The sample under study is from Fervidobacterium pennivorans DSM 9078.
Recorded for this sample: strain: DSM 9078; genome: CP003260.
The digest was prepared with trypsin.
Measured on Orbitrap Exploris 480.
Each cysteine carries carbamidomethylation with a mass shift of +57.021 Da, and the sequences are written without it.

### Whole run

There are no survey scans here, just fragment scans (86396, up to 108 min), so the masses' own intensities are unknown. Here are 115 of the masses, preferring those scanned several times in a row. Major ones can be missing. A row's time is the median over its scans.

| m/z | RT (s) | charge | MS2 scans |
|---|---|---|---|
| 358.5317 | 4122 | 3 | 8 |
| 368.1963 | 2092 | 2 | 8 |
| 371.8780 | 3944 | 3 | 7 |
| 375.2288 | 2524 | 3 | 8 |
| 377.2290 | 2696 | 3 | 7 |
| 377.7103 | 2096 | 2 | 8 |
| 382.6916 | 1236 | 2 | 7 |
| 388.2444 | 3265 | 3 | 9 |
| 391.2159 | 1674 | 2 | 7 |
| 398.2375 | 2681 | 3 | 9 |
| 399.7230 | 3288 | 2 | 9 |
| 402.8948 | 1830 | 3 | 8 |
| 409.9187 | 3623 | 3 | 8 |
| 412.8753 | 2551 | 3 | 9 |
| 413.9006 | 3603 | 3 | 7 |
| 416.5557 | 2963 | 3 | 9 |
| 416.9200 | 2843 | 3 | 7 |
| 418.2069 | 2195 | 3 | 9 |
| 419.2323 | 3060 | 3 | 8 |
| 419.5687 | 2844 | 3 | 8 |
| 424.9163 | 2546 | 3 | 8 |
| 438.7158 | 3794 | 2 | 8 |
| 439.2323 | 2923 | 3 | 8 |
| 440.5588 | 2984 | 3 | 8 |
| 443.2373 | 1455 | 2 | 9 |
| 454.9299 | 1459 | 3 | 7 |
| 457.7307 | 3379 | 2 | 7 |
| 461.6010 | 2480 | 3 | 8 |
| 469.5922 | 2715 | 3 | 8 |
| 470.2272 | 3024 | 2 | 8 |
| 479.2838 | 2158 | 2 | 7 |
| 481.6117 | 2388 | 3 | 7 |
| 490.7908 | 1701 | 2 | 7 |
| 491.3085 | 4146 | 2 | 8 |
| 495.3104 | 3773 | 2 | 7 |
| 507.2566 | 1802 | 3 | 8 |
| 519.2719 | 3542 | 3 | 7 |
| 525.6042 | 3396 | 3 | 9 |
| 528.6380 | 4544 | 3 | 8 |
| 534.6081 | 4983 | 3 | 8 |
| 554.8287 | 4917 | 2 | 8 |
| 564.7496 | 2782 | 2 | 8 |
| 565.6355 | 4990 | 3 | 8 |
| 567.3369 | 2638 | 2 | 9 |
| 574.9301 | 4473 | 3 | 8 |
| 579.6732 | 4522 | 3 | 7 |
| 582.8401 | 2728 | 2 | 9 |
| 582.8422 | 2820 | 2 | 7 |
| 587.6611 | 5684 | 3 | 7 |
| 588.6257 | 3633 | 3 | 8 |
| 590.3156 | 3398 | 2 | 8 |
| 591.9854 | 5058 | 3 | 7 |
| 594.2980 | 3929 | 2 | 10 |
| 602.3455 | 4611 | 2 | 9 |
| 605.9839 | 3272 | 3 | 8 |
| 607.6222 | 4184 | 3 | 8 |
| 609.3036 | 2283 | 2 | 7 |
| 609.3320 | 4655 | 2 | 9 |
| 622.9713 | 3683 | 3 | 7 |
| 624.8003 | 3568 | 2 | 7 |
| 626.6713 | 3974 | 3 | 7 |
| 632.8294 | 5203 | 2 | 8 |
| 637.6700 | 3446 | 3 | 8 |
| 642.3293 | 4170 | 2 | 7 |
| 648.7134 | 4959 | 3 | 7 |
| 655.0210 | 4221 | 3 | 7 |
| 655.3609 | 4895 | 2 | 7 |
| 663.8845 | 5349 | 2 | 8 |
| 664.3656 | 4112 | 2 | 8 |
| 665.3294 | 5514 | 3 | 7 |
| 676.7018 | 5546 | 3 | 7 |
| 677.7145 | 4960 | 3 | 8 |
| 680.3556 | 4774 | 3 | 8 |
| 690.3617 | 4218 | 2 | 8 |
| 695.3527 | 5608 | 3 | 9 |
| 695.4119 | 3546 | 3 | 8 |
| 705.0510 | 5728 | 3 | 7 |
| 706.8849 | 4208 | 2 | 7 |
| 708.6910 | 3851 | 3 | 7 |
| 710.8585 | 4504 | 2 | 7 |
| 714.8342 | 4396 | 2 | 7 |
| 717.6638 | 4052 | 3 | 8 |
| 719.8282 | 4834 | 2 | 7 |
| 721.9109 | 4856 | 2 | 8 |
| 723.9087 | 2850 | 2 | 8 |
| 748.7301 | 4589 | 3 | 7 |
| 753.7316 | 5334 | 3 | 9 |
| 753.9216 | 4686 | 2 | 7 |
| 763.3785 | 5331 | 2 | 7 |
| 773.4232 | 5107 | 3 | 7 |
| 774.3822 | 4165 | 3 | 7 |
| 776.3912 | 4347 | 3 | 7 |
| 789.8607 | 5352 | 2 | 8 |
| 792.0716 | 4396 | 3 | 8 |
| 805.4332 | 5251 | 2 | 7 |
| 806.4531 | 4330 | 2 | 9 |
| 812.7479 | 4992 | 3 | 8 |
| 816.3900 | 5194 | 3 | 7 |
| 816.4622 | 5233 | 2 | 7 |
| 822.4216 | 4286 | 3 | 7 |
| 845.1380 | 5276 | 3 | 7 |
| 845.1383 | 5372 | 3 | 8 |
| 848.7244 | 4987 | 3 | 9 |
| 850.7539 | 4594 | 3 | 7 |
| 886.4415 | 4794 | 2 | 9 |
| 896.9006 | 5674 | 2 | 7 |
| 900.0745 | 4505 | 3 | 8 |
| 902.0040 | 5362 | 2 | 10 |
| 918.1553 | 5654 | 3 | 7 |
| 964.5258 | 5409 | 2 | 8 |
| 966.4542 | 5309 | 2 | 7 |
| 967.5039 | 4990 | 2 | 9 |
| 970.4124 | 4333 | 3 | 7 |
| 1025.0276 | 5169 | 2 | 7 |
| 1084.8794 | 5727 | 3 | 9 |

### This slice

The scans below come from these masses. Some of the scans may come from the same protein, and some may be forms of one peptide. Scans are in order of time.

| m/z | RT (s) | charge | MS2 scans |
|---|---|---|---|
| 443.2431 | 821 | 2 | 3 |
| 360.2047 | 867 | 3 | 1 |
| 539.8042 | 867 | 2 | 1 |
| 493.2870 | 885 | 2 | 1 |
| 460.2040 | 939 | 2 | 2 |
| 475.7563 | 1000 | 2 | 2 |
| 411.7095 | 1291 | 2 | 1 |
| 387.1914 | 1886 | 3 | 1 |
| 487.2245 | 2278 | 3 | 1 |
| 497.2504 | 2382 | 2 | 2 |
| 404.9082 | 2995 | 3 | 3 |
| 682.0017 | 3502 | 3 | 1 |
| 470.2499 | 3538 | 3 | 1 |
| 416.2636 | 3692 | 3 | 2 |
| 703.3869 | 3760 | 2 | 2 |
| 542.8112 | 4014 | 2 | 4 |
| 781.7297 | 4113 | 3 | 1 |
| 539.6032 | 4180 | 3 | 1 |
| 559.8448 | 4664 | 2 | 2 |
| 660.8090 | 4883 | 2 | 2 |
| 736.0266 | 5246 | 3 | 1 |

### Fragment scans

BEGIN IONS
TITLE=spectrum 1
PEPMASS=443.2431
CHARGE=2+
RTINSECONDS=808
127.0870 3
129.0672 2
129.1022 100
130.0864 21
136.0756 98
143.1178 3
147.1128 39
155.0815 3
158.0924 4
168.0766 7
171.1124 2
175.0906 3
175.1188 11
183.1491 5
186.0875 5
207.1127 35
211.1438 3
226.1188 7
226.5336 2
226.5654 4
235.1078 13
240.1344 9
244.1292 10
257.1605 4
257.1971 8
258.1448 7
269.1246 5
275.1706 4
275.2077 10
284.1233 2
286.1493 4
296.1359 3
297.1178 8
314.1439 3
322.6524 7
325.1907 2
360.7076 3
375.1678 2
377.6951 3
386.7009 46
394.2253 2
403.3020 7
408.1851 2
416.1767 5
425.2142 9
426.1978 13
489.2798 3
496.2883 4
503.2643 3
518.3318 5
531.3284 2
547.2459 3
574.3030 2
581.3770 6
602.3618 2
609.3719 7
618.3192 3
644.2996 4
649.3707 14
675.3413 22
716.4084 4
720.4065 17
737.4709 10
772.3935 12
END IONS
Candidate sequences: {"IPGEEGRK": "fair, 80%"}
Source protein: Dehydrogenase (Ferpe_2053, H9UF06), if the peptide is right
Marked peaks:
m/z 129.1022: y1-H2O
m/z 386.7009: y7++
m/z 147.1128: y1
m/z 675.3413: y6
m/z 130.0864: y1-NH3
m/z 772.3935: y7
m/z 183.1491: a2
m/z 618.3192: y5
m/z 211.1438: b2
m/z 489.2798: y4
m/z 377.6951: y7-H2O++
m/z 284.1233: internal PGE

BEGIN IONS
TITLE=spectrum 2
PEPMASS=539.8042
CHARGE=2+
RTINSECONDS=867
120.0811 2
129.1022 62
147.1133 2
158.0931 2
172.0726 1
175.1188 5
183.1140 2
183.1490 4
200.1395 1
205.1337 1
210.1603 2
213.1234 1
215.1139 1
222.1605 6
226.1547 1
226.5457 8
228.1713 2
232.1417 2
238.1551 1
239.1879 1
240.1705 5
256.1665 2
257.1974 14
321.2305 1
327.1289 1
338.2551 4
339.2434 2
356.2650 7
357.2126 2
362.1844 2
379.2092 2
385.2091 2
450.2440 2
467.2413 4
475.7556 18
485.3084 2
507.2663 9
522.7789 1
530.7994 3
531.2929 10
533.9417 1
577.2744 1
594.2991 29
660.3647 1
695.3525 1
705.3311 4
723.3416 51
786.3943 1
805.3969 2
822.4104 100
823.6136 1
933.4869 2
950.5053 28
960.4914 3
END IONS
Candidate sequences: {"KKVESGAFGR": "firm, 99%"}
Source protein: Dehydrogenase (Ferpe_2053, H9UF06)
Marked peaks:
m/z 822.4104: y8
m/z 723.3416: y7
m/z 594.2991: y6
m/z 950.5053: y9
m/z 475.7556: y9++
m/z 257.1974: b2
m/z 531.2929: parent-NH3++
m/z 507.2663: y5
m/z 356.2650: b3
m/z 240.1705: b2-NH3
m/z 175.1188: y1
m/z 338.2551: b3-H2O
m/z 467.2413: y9-NH3++
m/z 705.3311: y7-H2O
m/z 530.7994: parent-H2O++
m/z 485.3084: b4
m/z 362.1844: y3-NH3
m/z 379.2092: y3
m/z 228.1713: internal KV
m/z 450.2440: y4
m/z 120.0811: Imm-F
m/z 158.0931: y1-NH3
m/z 232.1417: y2
m/z 357.2126: internal KVE
m/z 933.4869: y9-NH3
m/z 577.2744: y6-NH3
m/z 215.1139: y2-NH3
m/z 239.1879: b2-H2O

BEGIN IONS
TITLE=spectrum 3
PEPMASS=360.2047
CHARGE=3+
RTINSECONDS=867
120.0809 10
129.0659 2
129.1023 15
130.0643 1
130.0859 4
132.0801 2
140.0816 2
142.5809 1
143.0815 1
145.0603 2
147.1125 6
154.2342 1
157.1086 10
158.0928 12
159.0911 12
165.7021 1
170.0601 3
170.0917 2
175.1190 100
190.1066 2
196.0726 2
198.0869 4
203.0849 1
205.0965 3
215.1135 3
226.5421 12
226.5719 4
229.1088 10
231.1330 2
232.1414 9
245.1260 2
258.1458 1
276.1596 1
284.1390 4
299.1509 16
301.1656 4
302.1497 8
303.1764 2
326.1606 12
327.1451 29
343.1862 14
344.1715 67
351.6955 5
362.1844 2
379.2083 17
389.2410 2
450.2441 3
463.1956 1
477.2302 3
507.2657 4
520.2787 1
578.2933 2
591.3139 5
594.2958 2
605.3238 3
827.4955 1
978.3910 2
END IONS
The same neutral mass as scan 2, at another charge and at about the same time. Recurring here: that scan's y1, y2, y3, y4, y5 and y6.
Candidate sequences: {"KKVESGAFGR": "firm, 99%"}
Source protein: Dehydrogenase (Ferpe_2053, H9UF06)
Marked peaks:
m/z 175.1190: y1
m/z 379.2083: y3
m/z 129.1023: b2++
m/z 158.0928: y1-NH3
m/z 157.1086: y1-H2O
m/z 120.0809: Imm-F
m/z 232.1414: y2
m/z 507.2657: y5
m/z 450.2441: y4
m/z 215.1135: y2-NH3
m/z 362.1844: y3-NH3
m/z 594.2958: y6
m/z 190.1066: y3++

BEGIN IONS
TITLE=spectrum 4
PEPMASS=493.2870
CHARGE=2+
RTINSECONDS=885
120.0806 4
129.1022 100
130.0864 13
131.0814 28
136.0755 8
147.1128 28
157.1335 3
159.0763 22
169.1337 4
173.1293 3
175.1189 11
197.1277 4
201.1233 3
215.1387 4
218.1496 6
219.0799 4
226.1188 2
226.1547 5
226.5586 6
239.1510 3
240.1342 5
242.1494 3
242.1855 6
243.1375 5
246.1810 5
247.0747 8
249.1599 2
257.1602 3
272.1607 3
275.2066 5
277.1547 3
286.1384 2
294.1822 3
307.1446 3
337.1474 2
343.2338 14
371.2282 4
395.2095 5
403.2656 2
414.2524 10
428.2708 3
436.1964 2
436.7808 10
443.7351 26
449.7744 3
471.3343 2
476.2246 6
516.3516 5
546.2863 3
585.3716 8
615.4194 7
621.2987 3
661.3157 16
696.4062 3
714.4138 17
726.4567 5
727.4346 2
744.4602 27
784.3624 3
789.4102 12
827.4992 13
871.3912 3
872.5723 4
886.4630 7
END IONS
Candidate sequences: {"SALENKPVK": "firm, 99%"}
Source protein: Dehydrogenase (Ferpe_2053, H9UF06)
Marked peaks:
m/z 129.1022: y1-H2O
m/z 131.0814: a2
m/z 147.1128: y1
m/z 159.0763: b2
m/z 714.4138: y6
m/z 343.2338: y3
m/z 827.4992: y7
m/z 130.0864: y1-NH3
m/z 414.2524: y7++
m/z 585.3716: y5
m/z 246.1810: y2
m/z 449.7744: y8++
m/z 696.4062: y6-H2O
m/z 272.1607: b3

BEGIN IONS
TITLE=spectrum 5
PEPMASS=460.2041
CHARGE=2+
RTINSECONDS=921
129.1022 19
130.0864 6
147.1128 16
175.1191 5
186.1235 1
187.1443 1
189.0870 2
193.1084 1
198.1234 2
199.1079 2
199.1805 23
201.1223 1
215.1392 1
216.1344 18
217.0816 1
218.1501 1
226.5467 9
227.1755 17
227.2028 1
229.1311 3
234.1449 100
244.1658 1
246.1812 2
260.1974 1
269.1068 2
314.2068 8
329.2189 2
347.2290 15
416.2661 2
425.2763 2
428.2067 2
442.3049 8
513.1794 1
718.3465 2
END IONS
Candidate sequences: {"HMDEM[+15.9949]IK": "good, 90%"}
Source protein: Dehydrogenase (Ferpe_2053, H9UF06)
Marked peaks:
m/z 129.1022: y1-H2O
m/z 147.1128: y1
m/z 130.0864: y1-NH3
m/z 428.2067: parent-CH4SO++
m/z 269.1068: b2
m/z 718.3465: y6-CH4SO
m/z 513.1794: b4
m/z 260.1974: y2

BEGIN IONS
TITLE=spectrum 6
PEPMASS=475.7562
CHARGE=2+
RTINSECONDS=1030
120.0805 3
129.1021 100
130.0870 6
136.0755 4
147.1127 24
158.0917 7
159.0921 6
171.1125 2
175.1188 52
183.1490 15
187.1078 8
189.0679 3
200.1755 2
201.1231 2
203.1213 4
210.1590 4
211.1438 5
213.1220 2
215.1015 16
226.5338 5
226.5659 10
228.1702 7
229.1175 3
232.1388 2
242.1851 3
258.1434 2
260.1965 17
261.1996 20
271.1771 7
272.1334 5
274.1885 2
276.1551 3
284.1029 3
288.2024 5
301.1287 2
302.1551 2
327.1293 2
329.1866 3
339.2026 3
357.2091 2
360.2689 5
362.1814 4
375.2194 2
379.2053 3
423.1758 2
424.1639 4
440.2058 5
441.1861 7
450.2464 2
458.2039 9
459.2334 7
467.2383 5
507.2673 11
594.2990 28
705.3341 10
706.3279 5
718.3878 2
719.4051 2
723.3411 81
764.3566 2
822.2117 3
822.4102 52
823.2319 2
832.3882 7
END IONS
Against scan 3, this peptide measures about 128.09 Da lighter. Recurring here: scan 3's y1, y2, y3, y4, y5 and y6.
Candidate sequences: {"KVESGAFGR": "firm, 99%"}
Source protein: Dehydrogenase (Ferpe_2053, H9UF06)
Marked peaks:
m/z 723.3411: y7
m/z 175.1188: y1
m/z 822.4102: y8
m/z 594.2990: y6
m/z 507.2673: y5
m/z 705.3341: y7-H2O
m/z 158.0917: y1-NH3
m/z 228.1702: b2
m/z 467.2383: parent-NH3++
m/z 211.1438: b2-NH3
m/z 210.1590: b2-H2O
m/z 229.1175: internal VE
m/z 120.0805: Imm-F
m/z 339.2026: b3-H2O
m/z 379.2053: y3
m/z 200.1755: a2
m/z 357.2091: b3
m/z 232.1388: y2
m/z 201.1231: internal VE-CO
m/z 450.2464: y4

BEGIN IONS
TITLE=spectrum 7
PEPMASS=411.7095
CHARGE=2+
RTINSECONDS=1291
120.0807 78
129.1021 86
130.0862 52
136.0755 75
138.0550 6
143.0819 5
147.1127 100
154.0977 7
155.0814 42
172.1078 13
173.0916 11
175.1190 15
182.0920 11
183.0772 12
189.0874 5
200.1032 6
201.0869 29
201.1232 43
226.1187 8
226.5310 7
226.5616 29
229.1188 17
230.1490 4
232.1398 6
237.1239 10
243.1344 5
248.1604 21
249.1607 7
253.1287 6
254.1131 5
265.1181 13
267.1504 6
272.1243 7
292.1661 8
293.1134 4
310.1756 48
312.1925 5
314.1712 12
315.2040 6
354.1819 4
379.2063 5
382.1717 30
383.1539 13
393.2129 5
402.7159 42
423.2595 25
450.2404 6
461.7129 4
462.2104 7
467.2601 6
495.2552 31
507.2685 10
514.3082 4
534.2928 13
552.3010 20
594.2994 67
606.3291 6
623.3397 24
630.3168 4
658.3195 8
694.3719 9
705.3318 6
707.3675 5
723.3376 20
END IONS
Against scan 6, the neutral mass is about 128.09 Da lighter. The peaks in common include that scan's y1, y2, y3, y4, y5, y6 and y7. Shifted by that mass: scan 6's b3 to 229.1188 (b2 here).
Candidate sequences: {"VESGAFGR": "firm, 99%"}
Source protein: Dehydrogenase (Ferpe_2053, H9UF06)
Marked peaks:
m/z 120.0807: Imm-F
m/z 594.2994: y6
m/z 201.1232: a2
m/z 723.3376: y7
m/z 229.1188: b2
m/z 175.1190: y1
m/z 507.2685: y5
m/z 232.1398: y2
m/z 705.3318: y7-H2O
m/z 450.2404: y4
m/z 379.2063: y3
Probable co-eluting peptide: QAAELYK [z=2] - y1 147.1127, b2 200.1032, y2 310.1756, y3 423.2595, y4 552.3010, y5 623.3397, y6 694.3719

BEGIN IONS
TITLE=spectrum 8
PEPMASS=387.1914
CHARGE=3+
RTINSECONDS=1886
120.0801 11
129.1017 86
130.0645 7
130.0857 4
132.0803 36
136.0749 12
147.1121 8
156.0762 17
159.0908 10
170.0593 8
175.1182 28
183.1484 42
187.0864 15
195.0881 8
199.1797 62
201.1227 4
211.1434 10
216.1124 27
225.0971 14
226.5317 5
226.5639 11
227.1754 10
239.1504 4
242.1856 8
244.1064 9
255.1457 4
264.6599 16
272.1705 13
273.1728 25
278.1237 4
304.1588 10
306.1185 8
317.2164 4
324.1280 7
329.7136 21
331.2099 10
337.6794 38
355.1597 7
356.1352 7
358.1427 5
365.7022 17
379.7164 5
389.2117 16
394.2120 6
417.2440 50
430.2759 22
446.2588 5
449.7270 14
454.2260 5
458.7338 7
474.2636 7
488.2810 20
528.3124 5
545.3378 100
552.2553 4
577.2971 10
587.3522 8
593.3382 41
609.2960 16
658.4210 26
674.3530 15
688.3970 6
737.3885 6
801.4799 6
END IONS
Candidate sequences: {"GWEGHYVVRG": "firm, 99%"}
Source protein: Dehydrogenase (Ferpe_2053, H9UF06)
Marked peaks:
m/z 593.3382: y5
m/z 216.1124: a2
m/z 430.2759: y4
m/z 365.7022: y6++
m/z 449.7270: y8-H2O++
m/z 136.0749: Imm-Y
m/z 159.0908: Imm-W
m/z 331.2099: y3
m/z 244.1064: b2
m/z 458.7338: y8++
m/z 394.2120: y7++

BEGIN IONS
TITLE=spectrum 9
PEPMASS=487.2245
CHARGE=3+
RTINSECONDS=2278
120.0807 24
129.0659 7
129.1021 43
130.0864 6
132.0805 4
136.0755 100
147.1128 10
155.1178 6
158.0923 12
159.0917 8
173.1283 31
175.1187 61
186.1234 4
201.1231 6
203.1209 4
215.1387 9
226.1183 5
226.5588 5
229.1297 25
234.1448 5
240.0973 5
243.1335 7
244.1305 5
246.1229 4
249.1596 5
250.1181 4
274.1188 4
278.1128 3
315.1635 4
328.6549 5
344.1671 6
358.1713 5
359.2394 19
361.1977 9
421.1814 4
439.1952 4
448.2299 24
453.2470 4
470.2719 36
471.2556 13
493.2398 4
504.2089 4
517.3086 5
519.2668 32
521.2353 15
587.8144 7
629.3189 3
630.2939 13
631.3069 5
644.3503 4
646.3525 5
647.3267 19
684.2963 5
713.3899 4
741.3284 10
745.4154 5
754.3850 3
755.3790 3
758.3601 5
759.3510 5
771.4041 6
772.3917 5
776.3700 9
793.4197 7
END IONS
Candidate sequences: {"DKNYYEQASWR": "firm, 98%"}
Source protein: Dehydrogenase (Ferpe_2053, H9UF06)
Marked peaks:
m/z 136.0755: Imm-Y
m/z 175.1187: y1
m/z 519.2668: y4
m/z 448.2299: y3
m/z 647.3267: y5
m/z 521.2353: b4
m/z 630.2939: y5-NH3
m/z 158.0923: y1-NH3
m/z 361.1977: y2
m/z 776.3700: y6
m/z 159.0917: Imm-W
m/z 684.2963: b5
m/z 226.1183: b2-H2O
m/z 244.1305: b2
m/z 358.1713: b3
m/z 758.3601: y6-H2O
m/z 504.2089: b4-NH3
m/z 315.1635: y5-H2O++
m/z 493.2398: a4
m/z 250.1181: internal NY-CO
m/z 274.1188: internal SW
m/z 246.1229: internal SW-CO
m/z 278.1128: internal NY
m/z 629.3189: y5-H2O

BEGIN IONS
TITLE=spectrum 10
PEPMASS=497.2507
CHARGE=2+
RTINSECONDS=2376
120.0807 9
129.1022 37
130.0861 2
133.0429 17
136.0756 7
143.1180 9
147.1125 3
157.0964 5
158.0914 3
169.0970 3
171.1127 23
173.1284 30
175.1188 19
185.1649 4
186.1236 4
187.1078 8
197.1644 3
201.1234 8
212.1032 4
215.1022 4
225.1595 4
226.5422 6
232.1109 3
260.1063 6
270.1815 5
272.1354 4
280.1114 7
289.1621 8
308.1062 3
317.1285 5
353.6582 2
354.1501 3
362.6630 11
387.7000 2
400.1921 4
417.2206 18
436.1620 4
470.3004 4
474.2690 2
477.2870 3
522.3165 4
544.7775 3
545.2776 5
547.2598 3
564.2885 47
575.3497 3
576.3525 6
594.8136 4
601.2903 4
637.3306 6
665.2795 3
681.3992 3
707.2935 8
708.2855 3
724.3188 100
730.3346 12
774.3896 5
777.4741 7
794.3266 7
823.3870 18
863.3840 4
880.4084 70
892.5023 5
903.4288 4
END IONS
Candidate sequences: {"LGVCFQNR": "firm, 99%"}
Source protein: Dehydrogenase (Ferpe_2053, H9UF06)
Marked peaks:
m/z 724.3188: y5
m/z 880.4084: y7
m/z 564.2885: y4
m/z 129.1022: internal GV-CO
m/z 171.1127: b2
m/z 175.1188: y1
m/z 417.2206: y3
m/z 823.3870: y6
m/z 133.0429: Imm-C(cam)
m/z 362.6630: y5++
m/z 143.1180: a2
m/z 120.0807: Imm-F
m/z 289.1621: y2
m/z 707.2935: y5-NH3
m/z 280.1114: internal CF-CO
m/z 260.1063: internal VC
m/z 270.1815: b3
m/z 317.1285: internal GVC
m/z 157.0964: internal GV
m/z 400.1921: y3-NH3
m/z 863.3840: y7-NH3
m/z 272.1354: y2-NH3
m/z 436.1620: internal CFQ
m/z 308.1062: internal CF
m/z 547.2598: y4-NH3
m/z 354.1501: y5-NH3++
m/z 158.0914: y1-NH3
m/z 232.1109: internal VC-CO

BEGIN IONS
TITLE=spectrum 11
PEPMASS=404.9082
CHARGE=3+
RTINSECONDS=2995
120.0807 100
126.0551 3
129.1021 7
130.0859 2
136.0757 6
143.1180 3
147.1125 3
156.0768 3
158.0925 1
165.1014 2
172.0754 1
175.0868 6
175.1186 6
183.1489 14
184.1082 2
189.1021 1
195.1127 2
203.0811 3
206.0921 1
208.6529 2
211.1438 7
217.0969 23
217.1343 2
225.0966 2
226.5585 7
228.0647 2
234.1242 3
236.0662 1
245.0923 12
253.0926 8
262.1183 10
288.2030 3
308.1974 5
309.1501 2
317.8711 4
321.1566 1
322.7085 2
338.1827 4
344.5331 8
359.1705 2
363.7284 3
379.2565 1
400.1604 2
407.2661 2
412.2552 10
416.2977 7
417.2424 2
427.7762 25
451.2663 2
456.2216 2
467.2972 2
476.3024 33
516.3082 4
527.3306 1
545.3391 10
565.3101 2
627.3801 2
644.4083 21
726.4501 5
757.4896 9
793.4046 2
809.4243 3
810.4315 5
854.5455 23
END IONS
Candidate sequences: {"FNPPIVELRK": "firm, 99%"}
Source protein: Dehydrogenase (Ferpe_2053, H9UF06)
Marked peaks:
m/z 120.0807: Imm-F
m/z 476.3024: y8++
m/z 427.7762: y7++
m/z 854.5455: y7
m/z 644.4083: y5
m/z 183.1489: internal PI-CO
m/z 245.0923: b2-NH3
m/z 262.1183: b2
m/z 545.3391: y4
m/z 757.4896: y6
m/z 211.1438: internal PI
m/z 416.2977: y3
m/z 129.1021: y1-H2O
m/z 308.1974: internal PPI
m/z 317.8711: y8+++
m/z 234.1242: a2
m/z 147.1125: y1
m/z 208.6529: y3++
m/z 195.1127: internal PP
m/z 359.1705: b3
m/z 130.0859: y1-NH3
m/z 407.2661: internal PPIV
m/z 467.2972: y8-H2O++
m/z 322.7085: y5++
m/z 627.3801: y5-NH3
m/z 456.2216: b4
m/z 527.3306: y4-H2O

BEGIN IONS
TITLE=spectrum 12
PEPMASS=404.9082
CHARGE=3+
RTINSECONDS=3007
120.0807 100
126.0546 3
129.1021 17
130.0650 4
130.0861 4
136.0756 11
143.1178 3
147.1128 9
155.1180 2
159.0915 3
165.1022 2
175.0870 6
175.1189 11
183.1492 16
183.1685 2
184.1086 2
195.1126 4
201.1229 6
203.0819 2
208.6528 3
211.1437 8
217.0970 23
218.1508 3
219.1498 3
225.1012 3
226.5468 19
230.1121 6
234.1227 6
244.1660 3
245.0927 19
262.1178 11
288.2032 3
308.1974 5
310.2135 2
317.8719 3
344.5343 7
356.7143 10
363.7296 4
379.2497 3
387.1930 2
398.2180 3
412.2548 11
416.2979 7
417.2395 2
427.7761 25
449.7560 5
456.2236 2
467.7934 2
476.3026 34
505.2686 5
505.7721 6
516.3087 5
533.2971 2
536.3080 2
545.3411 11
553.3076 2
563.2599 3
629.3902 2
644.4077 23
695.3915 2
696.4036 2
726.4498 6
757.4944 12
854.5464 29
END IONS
The same precursor as scan 11 and at about the same time. Recurring here: that scan's y3++, y4, y5, y6, y7, y7++, y8++ and y8+++.
Candidate sequences: {"FNPPIVELRK": "firm, 99%"}
Source protein: Dehydrogenase (Ferpe_2053, H9UF06)
Marked peaks:
m/z 120.0807: Imm-F
m/z 476.3026: y8++
m/z 854.5464: y7
m/z 427.7761: y7++
m/z 644.4077: y5
m/z 245.0927: b2-NH3
m/z 129.1021: y1-H2O
m/z 183.1492: internal PI-CO
m/z 757.4944: y6
m/z 262.1178: b2
m/z 545.3411: y4
m/z 147.1128: y1
m/z 211.1437: internal PI
m/z 416.2979: y3
m/z 234.1227: a2
m/z 308.1974: internal PPI
m/z 130.0861: y1-NH3
m/z 195.1126: internal PP
m/z 317.8719: y8+++
m/z 379.2497: y6++
m/z 208.6528: y3++
m/z 456.2236: b4
m/z 467.7934: y8-NH3++
m/z 536.3080: internal PPIVE
m/z 310.2135: internal PIV

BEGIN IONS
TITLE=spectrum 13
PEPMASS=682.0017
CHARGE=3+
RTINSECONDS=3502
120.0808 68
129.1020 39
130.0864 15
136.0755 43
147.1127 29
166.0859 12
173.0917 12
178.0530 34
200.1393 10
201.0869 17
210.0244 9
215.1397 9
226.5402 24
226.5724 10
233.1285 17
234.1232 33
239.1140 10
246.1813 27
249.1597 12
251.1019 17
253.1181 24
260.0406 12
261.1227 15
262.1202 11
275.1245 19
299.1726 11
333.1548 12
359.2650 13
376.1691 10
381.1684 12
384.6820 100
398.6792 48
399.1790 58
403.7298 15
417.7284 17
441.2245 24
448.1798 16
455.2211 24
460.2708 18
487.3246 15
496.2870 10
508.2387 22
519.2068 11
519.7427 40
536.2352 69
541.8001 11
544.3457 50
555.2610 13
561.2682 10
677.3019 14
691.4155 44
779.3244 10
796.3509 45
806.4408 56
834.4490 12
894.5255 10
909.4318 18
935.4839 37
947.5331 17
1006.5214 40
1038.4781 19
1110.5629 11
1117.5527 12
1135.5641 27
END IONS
Candidate sequences: {"NFHHPYIEAEDFGGAIVK": "firm, 99%"}
Source protein: Dehydrogenase (Ferpe_2053, H9UF06)
Marked peaks:
m/z 536.2352: b4
m/z 120.0808: Imm-F
m/z 399.1790: b3
m/z 806.4408: y8
m/z 544.3457: y6
m/z 398.6792: b6++
m/z 796.3509: b6
m/z 691.4155: y7
m/z 136.0755: Imm-Y
m/z 1006.5214: y10
m/z 519.7427: b8++
m/z 129.1020: y1-H2O
m/z 935.4839: y9
m/z 234.1232: a2
m/z 147.1127: y1
m/z 1135.5641: y11
m/z 246.1813: y2
m/z 455.2211: b7++
m/z 508.2387: a4
m/z 275.1245: internal HH
m/z 1038.4781: b8
m/z 909.4318: b7
m/z 201.0869: internal EA
m/z 233.1285: internal PY-CO
m/z 130.0864: y1-NH3
m/z 261.1227: internal PY
m/z 487.3246: y5
m/z 677.3019: b11++
m/z 359.2650: y3
m/z 555.2610: b9++
m/z 173.0917: internal EA-CO
m/z 1117.5527: y11-H2O
m/z 333.1548: internal FGGA
m/z 381.1684: b3-H2O
m/z 519.2068: b4-NH3
m/z 299.1726: internal GGAI
m/z 262.1202: b2
m/z 779.3244: b6-NH3

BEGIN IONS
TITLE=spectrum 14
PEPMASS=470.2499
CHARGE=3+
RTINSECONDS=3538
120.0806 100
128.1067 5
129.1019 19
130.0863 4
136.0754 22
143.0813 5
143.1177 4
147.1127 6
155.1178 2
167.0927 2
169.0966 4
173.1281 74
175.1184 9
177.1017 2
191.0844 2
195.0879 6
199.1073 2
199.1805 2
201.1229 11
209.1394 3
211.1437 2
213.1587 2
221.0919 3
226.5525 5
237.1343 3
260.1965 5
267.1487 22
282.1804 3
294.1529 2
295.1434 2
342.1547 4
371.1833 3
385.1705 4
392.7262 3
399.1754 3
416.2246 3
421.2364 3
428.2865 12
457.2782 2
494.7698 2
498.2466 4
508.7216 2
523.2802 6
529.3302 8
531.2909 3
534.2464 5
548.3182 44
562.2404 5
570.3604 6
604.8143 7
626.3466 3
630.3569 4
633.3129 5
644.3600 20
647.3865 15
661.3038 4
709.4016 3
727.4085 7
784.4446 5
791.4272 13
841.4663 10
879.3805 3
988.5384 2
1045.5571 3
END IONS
Candidate sequences: {"TVYGFGHVPLYR": "firm, 99%"}
Source protein: Dehydrogenase (Ferpe_2053, H9UF06)
Marked peaks:
m/z 120.0806: Imm-F
m/z 173.1281: a2
m/z 548.3182: y4
m/z 136.0754: Imm-Y
m/z 647.3865: y5
m/z 201.1229: b2
m/z 841.4663: y7
m/z 175.1184: y1
m/z 604.8143: y10++
m/z 195.0879: internal GH
m/z 523.2802: y9++
m/z 784.4446: y6
m/z 342.1547: internal FGH
m/z 630.3569: y5-NH3
m/z 421.2364: y7++
m/z 237.1343: internal HV
m/z 221.0919: internal YG
m/z 1045.5571: y9
m/z 209.1394: internal HV-CO
m/z 399.1754: internal GFGH
m/z 392.7262: y6++
m/z 531.2909: y4-NH3
m/z 294.1529: internal GHV
m/z 167.0927: internal GH-CO
m/z 988.5384: y8
m/z 211.1437: internal PL
m/z 494.7698: y8++

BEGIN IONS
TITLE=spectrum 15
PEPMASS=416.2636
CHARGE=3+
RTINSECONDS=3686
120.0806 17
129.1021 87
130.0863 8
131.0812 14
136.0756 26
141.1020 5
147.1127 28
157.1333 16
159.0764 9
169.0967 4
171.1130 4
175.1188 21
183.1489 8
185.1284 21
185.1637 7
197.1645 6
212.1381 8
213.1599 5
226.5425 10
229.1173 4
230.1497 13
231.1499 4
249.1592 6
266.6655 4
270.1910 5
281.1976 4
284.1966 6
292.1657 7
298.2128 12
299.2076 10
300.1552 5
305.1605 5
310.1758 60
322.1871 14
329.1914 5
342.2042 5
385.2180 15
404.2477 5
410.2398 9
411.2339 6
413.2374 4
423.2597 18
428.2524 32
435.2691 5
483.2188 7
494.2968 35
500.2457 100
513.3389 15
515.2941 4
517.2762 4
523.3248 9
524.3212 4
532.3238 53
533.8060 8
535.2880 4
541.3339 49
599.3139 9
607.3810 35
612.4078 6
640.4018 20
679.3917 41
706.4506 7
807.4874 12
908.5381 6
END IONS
Candidate sequences: {"KAVEIVLAIYK": "firm, 99%"}
Source protein: Dehydrogenase (Ferpe_2053, H9UF06)
Marked peaks:
m/z 129.1021: y1-H2O
m/z 310.1758: y2
m/z 541.3339: b5
m/z 607.3810: y5
m/z 494.2968: y4
m/z 428.2524: b4
m/z 147.1127: y1
m/z 136.0756: Imm-Y
m/z 640.4018: b6
m/z 423.2597: y3
m/z 513.3389: a5
m/z 298.2128: internal LAI
m/z 299.2076: b3
m/z 523.3248: b5-H2O
m/z 410.2398: b4-H2O
m/z 130.0863: y1-NH3
m/z 292.1657: y2-H2O
m/z 706.4506: y6
m/z 612.4078: a6
m/z 284.1966: internal VLA
m/z 342.2042: internal VEI
m/z 141.1020: b3-H2O++
m/z 300.1552: internal AVE
m/z 404.2477: b8-NH3++
m/z 524.3212: y9++
m/z 413.2374: internal AVEI
m/z 281.1976: b3-H2O

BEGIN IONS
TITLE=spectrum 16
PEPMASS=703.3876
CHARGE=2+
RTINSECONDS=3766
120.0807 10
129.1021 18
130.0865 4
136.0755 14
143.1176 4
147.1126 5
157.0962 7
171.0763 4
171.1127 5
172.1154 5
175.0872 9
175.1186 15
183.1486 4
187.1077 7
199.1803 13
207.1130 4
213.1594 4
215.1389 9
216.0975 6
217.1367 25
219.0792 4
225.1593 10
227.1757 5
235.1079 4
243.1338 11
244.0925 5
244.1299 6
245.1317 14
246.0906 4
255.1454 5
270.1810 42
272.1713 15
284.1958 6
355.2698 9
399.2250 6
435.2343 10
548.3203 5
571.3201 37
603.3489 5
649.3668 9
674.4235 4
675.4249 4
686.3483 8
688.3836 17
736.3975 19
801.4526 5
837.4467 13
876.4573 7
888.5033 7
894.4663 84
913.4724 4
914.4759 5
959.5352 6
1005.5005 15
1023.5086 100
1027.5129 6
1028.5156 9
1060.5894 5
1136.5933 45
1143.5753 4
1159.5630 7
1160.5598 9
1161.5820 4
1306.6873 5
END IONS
Candidate sequences: {"VGIIEGTSTIYPR": "firm, 99%"}
Source protein: Dehydrogenase (Ferpe_2053, H9UF06)
Marked peaks:
m/z 1023.5086: y9
m/z 894.4663: y8
m/z 1136.5933: y10
m/z 270.1810: b3
m/z 736.3975: y6
m/z 129.1021: a2
m/z 175.1186: y1
m/z 272.1713: y2
m/z 1005.5005: y9-H2O
m/z 136.0755: Imm-Y
m/z 837.4467: y7
m/z 199.1803: internal II-CO
m/z 243.1338: internal IE
m/z 435.2343: y3
m/z 215.1389: internal TI
m/z 649.3668: y5
m/z 157.0962: b2
m/z 876.4573: y8-H2O
m/z 284.1958: internal GII
m/z 227.1757: internal II
m/z 1306.6873: y12
m/z 548.3203: y4
m/z 255.1454: y2-NH3
m/z 171.1127: internal GI
m/z 143.1176: internal GI-CO
Probable co-eluting peptide: MLMNNLDPEVAR [z=2] - b2 245.1317, y5 571.3201, y6 686.3483, y8 913.4724, y9 1027.5129

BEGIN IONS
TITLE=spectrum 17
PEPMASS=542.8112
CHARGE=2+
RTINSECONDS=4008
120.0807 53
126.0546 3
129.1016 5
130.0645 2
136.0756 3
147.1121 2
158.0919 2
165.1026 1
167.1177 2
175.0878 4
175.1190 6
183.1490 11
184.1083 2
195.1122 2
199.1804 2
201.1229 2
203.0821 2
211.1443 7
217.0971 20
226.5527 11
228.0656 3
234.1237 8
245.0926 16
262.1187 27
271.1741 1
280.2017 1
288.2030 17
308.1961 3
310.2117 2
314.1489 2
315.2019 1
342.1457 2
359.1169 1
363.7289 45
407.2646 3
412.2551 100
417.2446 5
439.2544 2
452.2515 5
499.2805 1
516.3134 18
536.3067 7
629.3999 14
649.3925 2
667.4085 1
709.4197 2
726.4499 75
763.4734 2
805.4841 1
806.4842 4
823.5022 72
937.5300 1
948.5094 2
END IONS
Against scan 11, the neutral mass is about 128.09 Da lighter. Recurring here: scan 11's b2. Moved by the same mass: scan 11's y3 to 288.2030 (y2 here), y4 to 417.2446 (y3 here), y5 to 516.3134 (y4 here), y6 to 629.3999 (y5 here), y7 to 726.4499 (y6 here).
Candidate sequences: {"FNPPIVELR": "firm, 99%"}
Source protein: Dehydrogenase (Ferpe_2053, H9UF06)
Marked peaks:
m/z 412.2551: y7++
m/z 726.4499: y6
m/z 823.5022: y7
m/z 120.0807: Imm-F
m/z 363.7289: y6++
m/z 262.1187: b2
m/z 516.3134: y4
m/z 288.2030: y2
m/z 245.0926: b2-NH3
m/z 629.3999: y5
m/z 183.1490: internal PI-CO
m/z 234.1237: a2
m/z 211.1443: internal PI
m/z 536.3067: internal PPIVE
m/z 175.1190: y1
m/z 417.2446: y3
m/z 407.2646: internal PPIV
m/z 308.1961: internal PPI
m/z 439.2544: internal PIVE
m/z 195.1122: internal PP
m/z 649.3925: internal PPIVEL
m/z 342.1457: b3-NH3
m/z 158.0919: y1-NH3
m/z 167.1177: internal PP-CO
m/z 310.2117: internal PIV
m/z 709.4197: y6-NH3
m/z 315.2019: y5++
m/z 271.1741: y2-NH3

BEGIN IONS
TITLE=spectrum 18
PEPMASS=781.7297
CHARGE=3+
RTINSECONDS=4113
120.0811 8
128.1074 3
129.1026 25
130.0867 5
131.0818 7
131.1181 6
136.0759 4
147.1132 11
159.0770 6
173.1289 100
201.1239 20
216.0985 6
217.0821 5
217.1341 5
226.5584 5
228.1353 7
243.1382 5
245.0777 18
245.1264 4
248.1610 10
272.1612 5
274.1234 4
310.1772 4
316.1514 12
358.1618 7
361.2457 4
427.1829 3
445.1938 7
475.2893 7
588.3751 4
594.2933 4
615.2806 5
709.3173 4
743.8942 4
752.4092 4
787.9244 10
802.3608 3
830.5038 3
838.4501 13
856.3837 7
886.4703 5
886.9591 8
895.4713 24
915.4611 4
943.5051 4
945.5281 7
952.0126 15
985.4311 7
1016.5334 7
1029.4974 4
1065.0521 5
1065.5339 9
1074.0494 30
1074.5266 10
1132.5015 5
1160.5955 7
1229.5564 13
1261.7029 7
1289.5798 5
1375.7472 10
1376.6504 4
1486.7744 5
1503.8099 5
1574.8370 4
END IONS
Relative to scan 4, this peptide measures about 1357.61 Da heavier. Recurring here: that scan's b2, b3 and y1.
Candidate sequences: {"SALENKPVKFPFEFDSTQMK": "good, 90%"}
Source protein: Dehydrogenase (Ferpe_2053, H9UF06)
Marked peaks:
m/z 129.1026: y1-H2O
m/z 1229.5564: y10
m/z 147.1132: y1
m/z 120.0811: Imm-F
m/z 985.4311: y8
m/z 131.0818: a2
m/z 856.3837: y7
m/z 159.0770: b2
m/z 1132.5015: y9
m/z 130.0867: y1-NH3
m/z 615.2806: y10++
m/z 272.1612: b3
m/z 594.2933: y5
m/z 245.1264: y4-H2O++
m/z 709.3173: y6

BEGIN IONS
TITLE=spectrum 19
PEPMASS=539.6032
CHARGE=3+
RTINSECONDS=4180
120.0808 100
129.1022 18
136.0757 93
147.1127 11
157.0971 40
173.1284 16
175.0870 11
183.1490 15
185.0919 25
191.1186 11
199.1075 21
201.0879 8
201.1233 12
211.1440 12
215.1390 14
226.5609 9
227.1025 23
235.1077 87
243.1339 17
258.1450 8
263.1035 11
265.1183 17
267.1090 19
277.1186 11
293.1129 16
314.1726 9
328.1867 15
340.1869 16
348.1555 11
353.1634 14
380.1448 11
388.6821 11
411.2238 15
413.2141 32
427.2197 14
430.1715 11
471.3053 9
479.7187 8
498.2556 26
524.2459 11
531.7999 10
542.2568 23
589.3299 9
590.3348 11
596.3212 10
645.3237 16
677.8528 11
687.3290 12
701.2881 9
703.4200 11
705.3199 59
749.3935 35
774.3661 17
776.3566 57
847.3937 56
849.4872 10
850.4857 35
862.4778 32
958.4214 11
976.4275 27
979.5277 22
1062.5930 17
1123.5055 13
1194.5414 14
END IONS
Candidate sequences: {"DFYESIIYDRAPK": "firm, 99%"}
Source protein: Dehydrogenase (Ferpe_2053, H9UF06)
Marked peaks:
m/z 120.0808: Imm-F
m/z 136.0757: Imm-Y
m/z 235.1077: a2
m/z 749.3935: y6
m/z 862.4778: y7
m/z 129.1022: y1-H2O
m/z 1062.5930: y9
m/z 677.8528: y11++
m/z 147.1127: y1
m/z 380.1448: internal YES
m/z 263.1035: b2
m/z 596.3212: y10++
m/z 531.7999: y9++
m/z 471.3053: y4

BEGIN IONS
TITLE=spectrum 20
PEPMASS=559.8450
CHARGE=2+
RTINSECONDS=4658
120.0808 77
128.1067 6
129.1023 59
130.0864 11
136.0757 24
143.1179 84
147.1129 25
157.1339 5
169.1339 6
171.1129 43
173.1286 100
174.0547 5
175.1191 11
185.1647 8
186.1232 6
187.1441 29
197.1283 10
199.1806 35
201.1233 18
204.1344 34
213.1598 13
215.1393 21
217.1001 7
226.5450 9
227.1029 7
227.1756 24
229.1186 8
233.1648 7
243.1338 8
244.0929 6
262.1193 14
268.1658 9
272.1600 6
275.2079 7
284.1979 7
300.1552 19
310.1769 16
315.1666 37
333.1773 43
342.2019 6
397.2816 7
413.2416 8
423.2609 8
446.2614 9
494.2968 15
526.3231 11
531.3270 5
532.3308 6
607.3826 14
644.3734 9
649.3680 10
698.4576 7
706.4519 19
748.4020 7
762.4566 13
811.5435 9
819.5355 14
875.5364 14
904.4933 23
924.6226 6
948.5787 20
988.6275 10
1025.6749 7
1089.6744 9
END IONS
Against scan 15, this peptide measures about 128.09 Da lighter. Shared peaks include that scan's y1, y2, y3, y4, y5 and y6. Moved by the same mass: scan 15's b3 to 171.1129 (b2 here), b4 to 300.1552 (b3 here), b5 to 413.2416 (b4 here).
Candidate sequences: {"AVEIVLAIYK": "firm, 99%"}
Source protein: Dehydrogenase (Ferpe_2053, H9UF06)
Marked peaks:
m/z 143.1179: a2
m/z 129.1023: y1-H2O
m/z 171.1129: b2
m/z 147.1129: y1
m/z 136.0757: Imm-Y
m/z 948.5787: y8
m/z 706.4519: y6
m/z 300.1552: b3
m/z 310.1769: y2
m/z 494.2968: y4
m/z 607.3826: y5
m/z 819.5355: y7
m/z 130.0864: y1-NH3
m/z 423.2609: y3
m/z 413.2416: b4
m/z 397.2816: internal IVLA
m/z 284.1979: internal VLA
m/z 272.1600: a3
m/z 342.2019: internal VEI

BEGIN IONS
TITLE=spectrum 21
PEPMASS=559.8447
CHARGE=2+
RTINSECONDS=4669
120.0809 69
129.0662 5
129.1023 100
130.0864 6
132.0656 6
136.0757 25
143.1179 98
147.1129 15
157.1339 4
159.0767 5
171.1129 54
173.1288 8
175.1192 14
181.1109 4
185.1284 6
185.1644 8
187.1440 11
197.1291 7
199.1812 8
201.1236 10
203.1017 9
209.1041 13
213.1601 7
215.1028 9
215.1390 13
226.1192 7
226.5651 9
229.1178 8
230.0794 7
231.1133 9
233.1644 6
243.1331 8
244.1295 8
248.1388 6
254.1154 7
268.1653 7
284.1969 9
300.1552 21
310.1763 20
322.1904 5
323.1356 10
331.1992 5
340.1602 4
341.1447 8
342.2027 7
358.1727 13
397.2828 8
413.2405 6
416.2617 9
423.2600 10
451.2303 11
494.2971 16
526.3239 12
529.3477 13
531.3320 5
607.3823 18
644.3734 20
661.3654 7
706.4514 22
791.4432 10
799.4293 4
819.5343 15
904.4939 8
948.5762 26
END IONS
Same precursor as scan 20 and at about the same time. The peaks in common include that scan's y1, y2, y3, y4, y5, y6, y7 and y8.
Candidate sequences: {"AVEIVLAIYK": "firm, 99%"}
Source protein: Dehydrogenase (Ferpe_2053, H9UF06)
Marked peaks:
m/z 129.1023: y1-H2O
m/z 143.1179: a2
m/z 171.1129: b2
m/z 948.5762: y8
m/z 136.0757: Imm-Y
m/z 706.4514: y6
m/z 300.1552: b3
m/z 310.1763: y2
m/z 607.3823: y5
m/z 494.2971: y4
m/z 147.1129: y1
m/z 819.5343: y7
m/z 423.2600: y3
m/z 284.1969: internal VLA
m/z 397.2828: internal IVLA
m/z 342.2027: internal VEI
m/z 130.0864: y1-NH3
m/z 413.2405: b4

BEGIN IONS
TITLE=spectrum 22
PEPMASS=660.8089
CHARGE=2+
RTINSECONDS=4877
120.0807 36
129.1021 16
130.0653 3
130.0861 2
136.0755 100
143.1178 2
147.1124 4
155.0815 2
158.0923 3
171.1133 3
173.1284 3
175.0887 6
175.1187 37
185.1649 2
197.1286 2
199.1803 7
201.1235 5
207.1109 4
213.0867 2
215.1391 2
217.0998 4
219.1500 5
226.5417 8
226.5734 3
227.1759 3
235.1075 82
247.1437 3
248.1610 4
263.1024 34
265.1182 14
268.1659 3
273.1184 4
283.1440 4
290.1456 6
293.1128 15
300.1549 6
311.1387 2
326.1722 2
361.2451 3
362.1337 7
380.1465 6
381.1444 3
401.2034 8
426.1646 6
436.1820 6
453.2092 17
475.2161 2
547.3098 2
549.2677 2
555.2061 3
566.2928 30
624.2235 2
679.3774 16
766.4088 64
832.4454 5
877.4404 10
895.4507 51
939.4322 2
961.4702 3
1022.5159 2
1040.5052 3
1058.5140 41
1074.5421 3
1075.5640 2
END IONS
Against scan 19, this peptide measures about 296.18 Da lighter. Shared peaks include that scan's b2. Shifted by that mass: that scan's y4 to 175.1187 (y1 here), y6 to 453.2092 (y3 here), y7 to 566.2928 (y4 here), y9 to 766.4088 (y6 here).
Candidate sequences: {"DFYESIIYDR": "firm, 99%"}
Source protein: Dehydrogenase (Ferpe_2053, H9UF06)
Marked peaks:
m/z 136.0755: Imm-Y
m/z 235.1075: a2
m/z 766.4088: y6
m/z 895.4507: y7
m/z 1058.5140: y8
m/z 175.1187: y1
m/z 120.0807: Imm-F
m/z 263.1024: b2
m/z 566.2928: y4
m/z 453.2092: y3
m/z 679.3774: y5
m/z 293.1128: internal YE
m/z 265.1182: internal YE-CO
m/z 877.4404: y7-H2O
m/z 362.1337: internal YES-H2O
m/z 199.1803: internal II-CO
m/z 426.1646: b3
m/z 380.1465: internal YES
m/z 290.1456: y2
m/z 436.1820: y3-NH3
m/z 201.1235: internal SI
m/z 273.1184: y2-NH3
m/z 283.1440: internal FY-CO
m/z 1040.5052: y8-H2O
m/z 158.0923: y1-NH3
m/z 173.1284: internal SI-CO
m/z 227.1759: internal II
m/z 555.2061: b4
m/z 624.2235: b5-H2O
m/z 549.2677: y4-NH3
m/z 311.1387: internal FY

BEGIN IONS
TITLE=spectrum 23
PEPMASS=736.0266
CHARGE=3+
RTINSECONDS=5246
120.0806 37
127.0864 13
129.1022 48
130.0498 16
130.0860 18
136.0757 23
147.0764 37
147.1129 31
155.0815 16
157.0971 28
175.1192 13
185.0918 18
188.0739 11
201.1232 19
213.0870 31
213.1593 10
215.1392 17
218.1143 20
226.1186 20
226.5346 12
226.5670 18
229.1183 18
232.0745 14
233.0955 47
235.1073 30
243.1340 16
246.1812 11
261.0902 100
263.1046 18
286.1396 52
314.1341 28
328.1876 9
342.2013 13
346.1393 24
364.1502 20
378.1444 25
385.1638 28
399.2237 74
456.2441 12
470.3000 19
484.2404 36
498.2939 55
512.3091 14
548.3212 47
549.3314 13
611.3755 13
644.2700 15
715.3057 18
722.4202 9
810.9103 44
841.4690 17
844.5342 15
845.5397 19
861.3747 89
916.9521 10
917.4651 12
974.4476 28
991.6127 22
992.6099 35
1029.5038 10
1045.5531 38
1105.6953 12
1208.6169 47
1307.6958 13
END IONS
Compared with scan 14, this peptide measures about 797.33 Da heavier. Shared peaks include that scan's y1, y4, y7 and y9.
Candidate sequences: {"MELPDPDTVYGFGHVPLYR": "firm, 99%"}
Source protein: Dehydrogenase (Ferpe_2053, H9UF06)
Marked peaks:
m/z 261.0902: b2
m/z 1208.6169: y10
m/z 548.3212: y4
m/z 233.0955: a2
m/z 810.9103: y14++
m/z 1045.5531: y9
m/z 120.0806: Imm-F
m/z 314.1341: internal PDT
m/z 136.0757: Imm-Y
m/z 841.4690: y7
m/z 1307.6958: y11
m/z 175.1192: y1
m/z 916.9521: y16++
m/z 1029.5038: y18-NH3++

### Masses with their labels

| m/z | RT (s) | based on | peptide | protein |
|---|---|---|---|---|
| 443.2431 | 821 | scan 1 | IPGEEGRK (uncertain) | Dehydrogenase (H9UF06), if the peptide is right |
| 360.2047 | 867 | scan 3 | KKVESGAFGR | Dehydrogenase (H9UF06) |
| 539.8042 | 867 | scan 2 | KKVESGAFGR | Dehydrogenase (H9UF06) |
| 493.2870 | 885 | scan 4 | SALENKPVK | Dehydrogenase (H9UF06) |
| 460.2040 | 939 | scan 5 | HMDEM[+15.9949]IK | Dehydrogenase (H9UF06) |
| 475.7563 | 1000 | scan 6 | KVESGAFGR | Dehydrogenase (H9UF06) |
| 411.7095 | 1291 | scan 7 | VESGAFGR | Dehydrogenase (H9UF06) |
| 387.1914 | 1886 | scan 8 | GWEGHYVVRG | Dehydrogenase (H9UF06) |
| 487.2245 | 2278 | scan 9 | DKNYYEQASWR | Dehydrogenase (H9UF06) |
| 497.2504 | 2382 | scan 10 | LGVCFQNR | Dehydrogenase (H9UF06) |
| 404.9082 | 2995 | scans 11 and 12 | FNPPIVELRK | Dehydrogenase (H9UF06) |
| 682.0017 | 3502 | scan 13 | NFHHPYIEAEDFGGAIVK | Dehydrogenase (H9UF06) |
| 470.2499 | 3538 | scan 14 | TVYGFGHVPLYR | Dehydrogenase (H9UF06) |
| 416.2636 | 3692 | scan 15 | KAVEIVLAIYK | Dehydrogenase (H9UF06) |
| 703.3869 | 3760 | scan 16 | VGIIEGTSTIYPR | Dehydrogenase (H9UF06) |
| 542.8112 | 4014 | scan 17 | FNPPIVELR | Dehydrogenase (H9UF06) |
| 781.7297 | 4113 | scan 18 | SALENKPVKFPFEFDSTQMK | Dehydrogenase (H9UF06) |
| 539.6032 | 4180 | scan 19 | DFYESIIYDRAPK | Dehydrogenase (H9UF06) |
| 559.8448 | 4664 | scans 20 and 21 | AVEIVLAIYK | Dehydrogenase (H9UF06) |
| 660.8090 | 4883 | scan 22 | DFYESIIYDR | Dehydrogenase (H9UF06) |
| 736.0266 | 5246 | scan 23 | MELPDPDTVYGFGHVPLYR | Dehydrogenase (H9UF06) |

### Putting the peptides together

- Scans 2, 3, 4, 5, 6, 7, 8, 9, 10, 11, 12, 13, 14, 15, 16, 17, 18, 19, 20, 21, 22 and 23: 19 peptides of Dehydrogenase (Ferpe_2053, H9UF06). These scans cover residues 113-119, 128-154, 167-177, 215-232, 238-250, 289-320 and 328-368 of its 368 residues. Scan 1 may belong here too.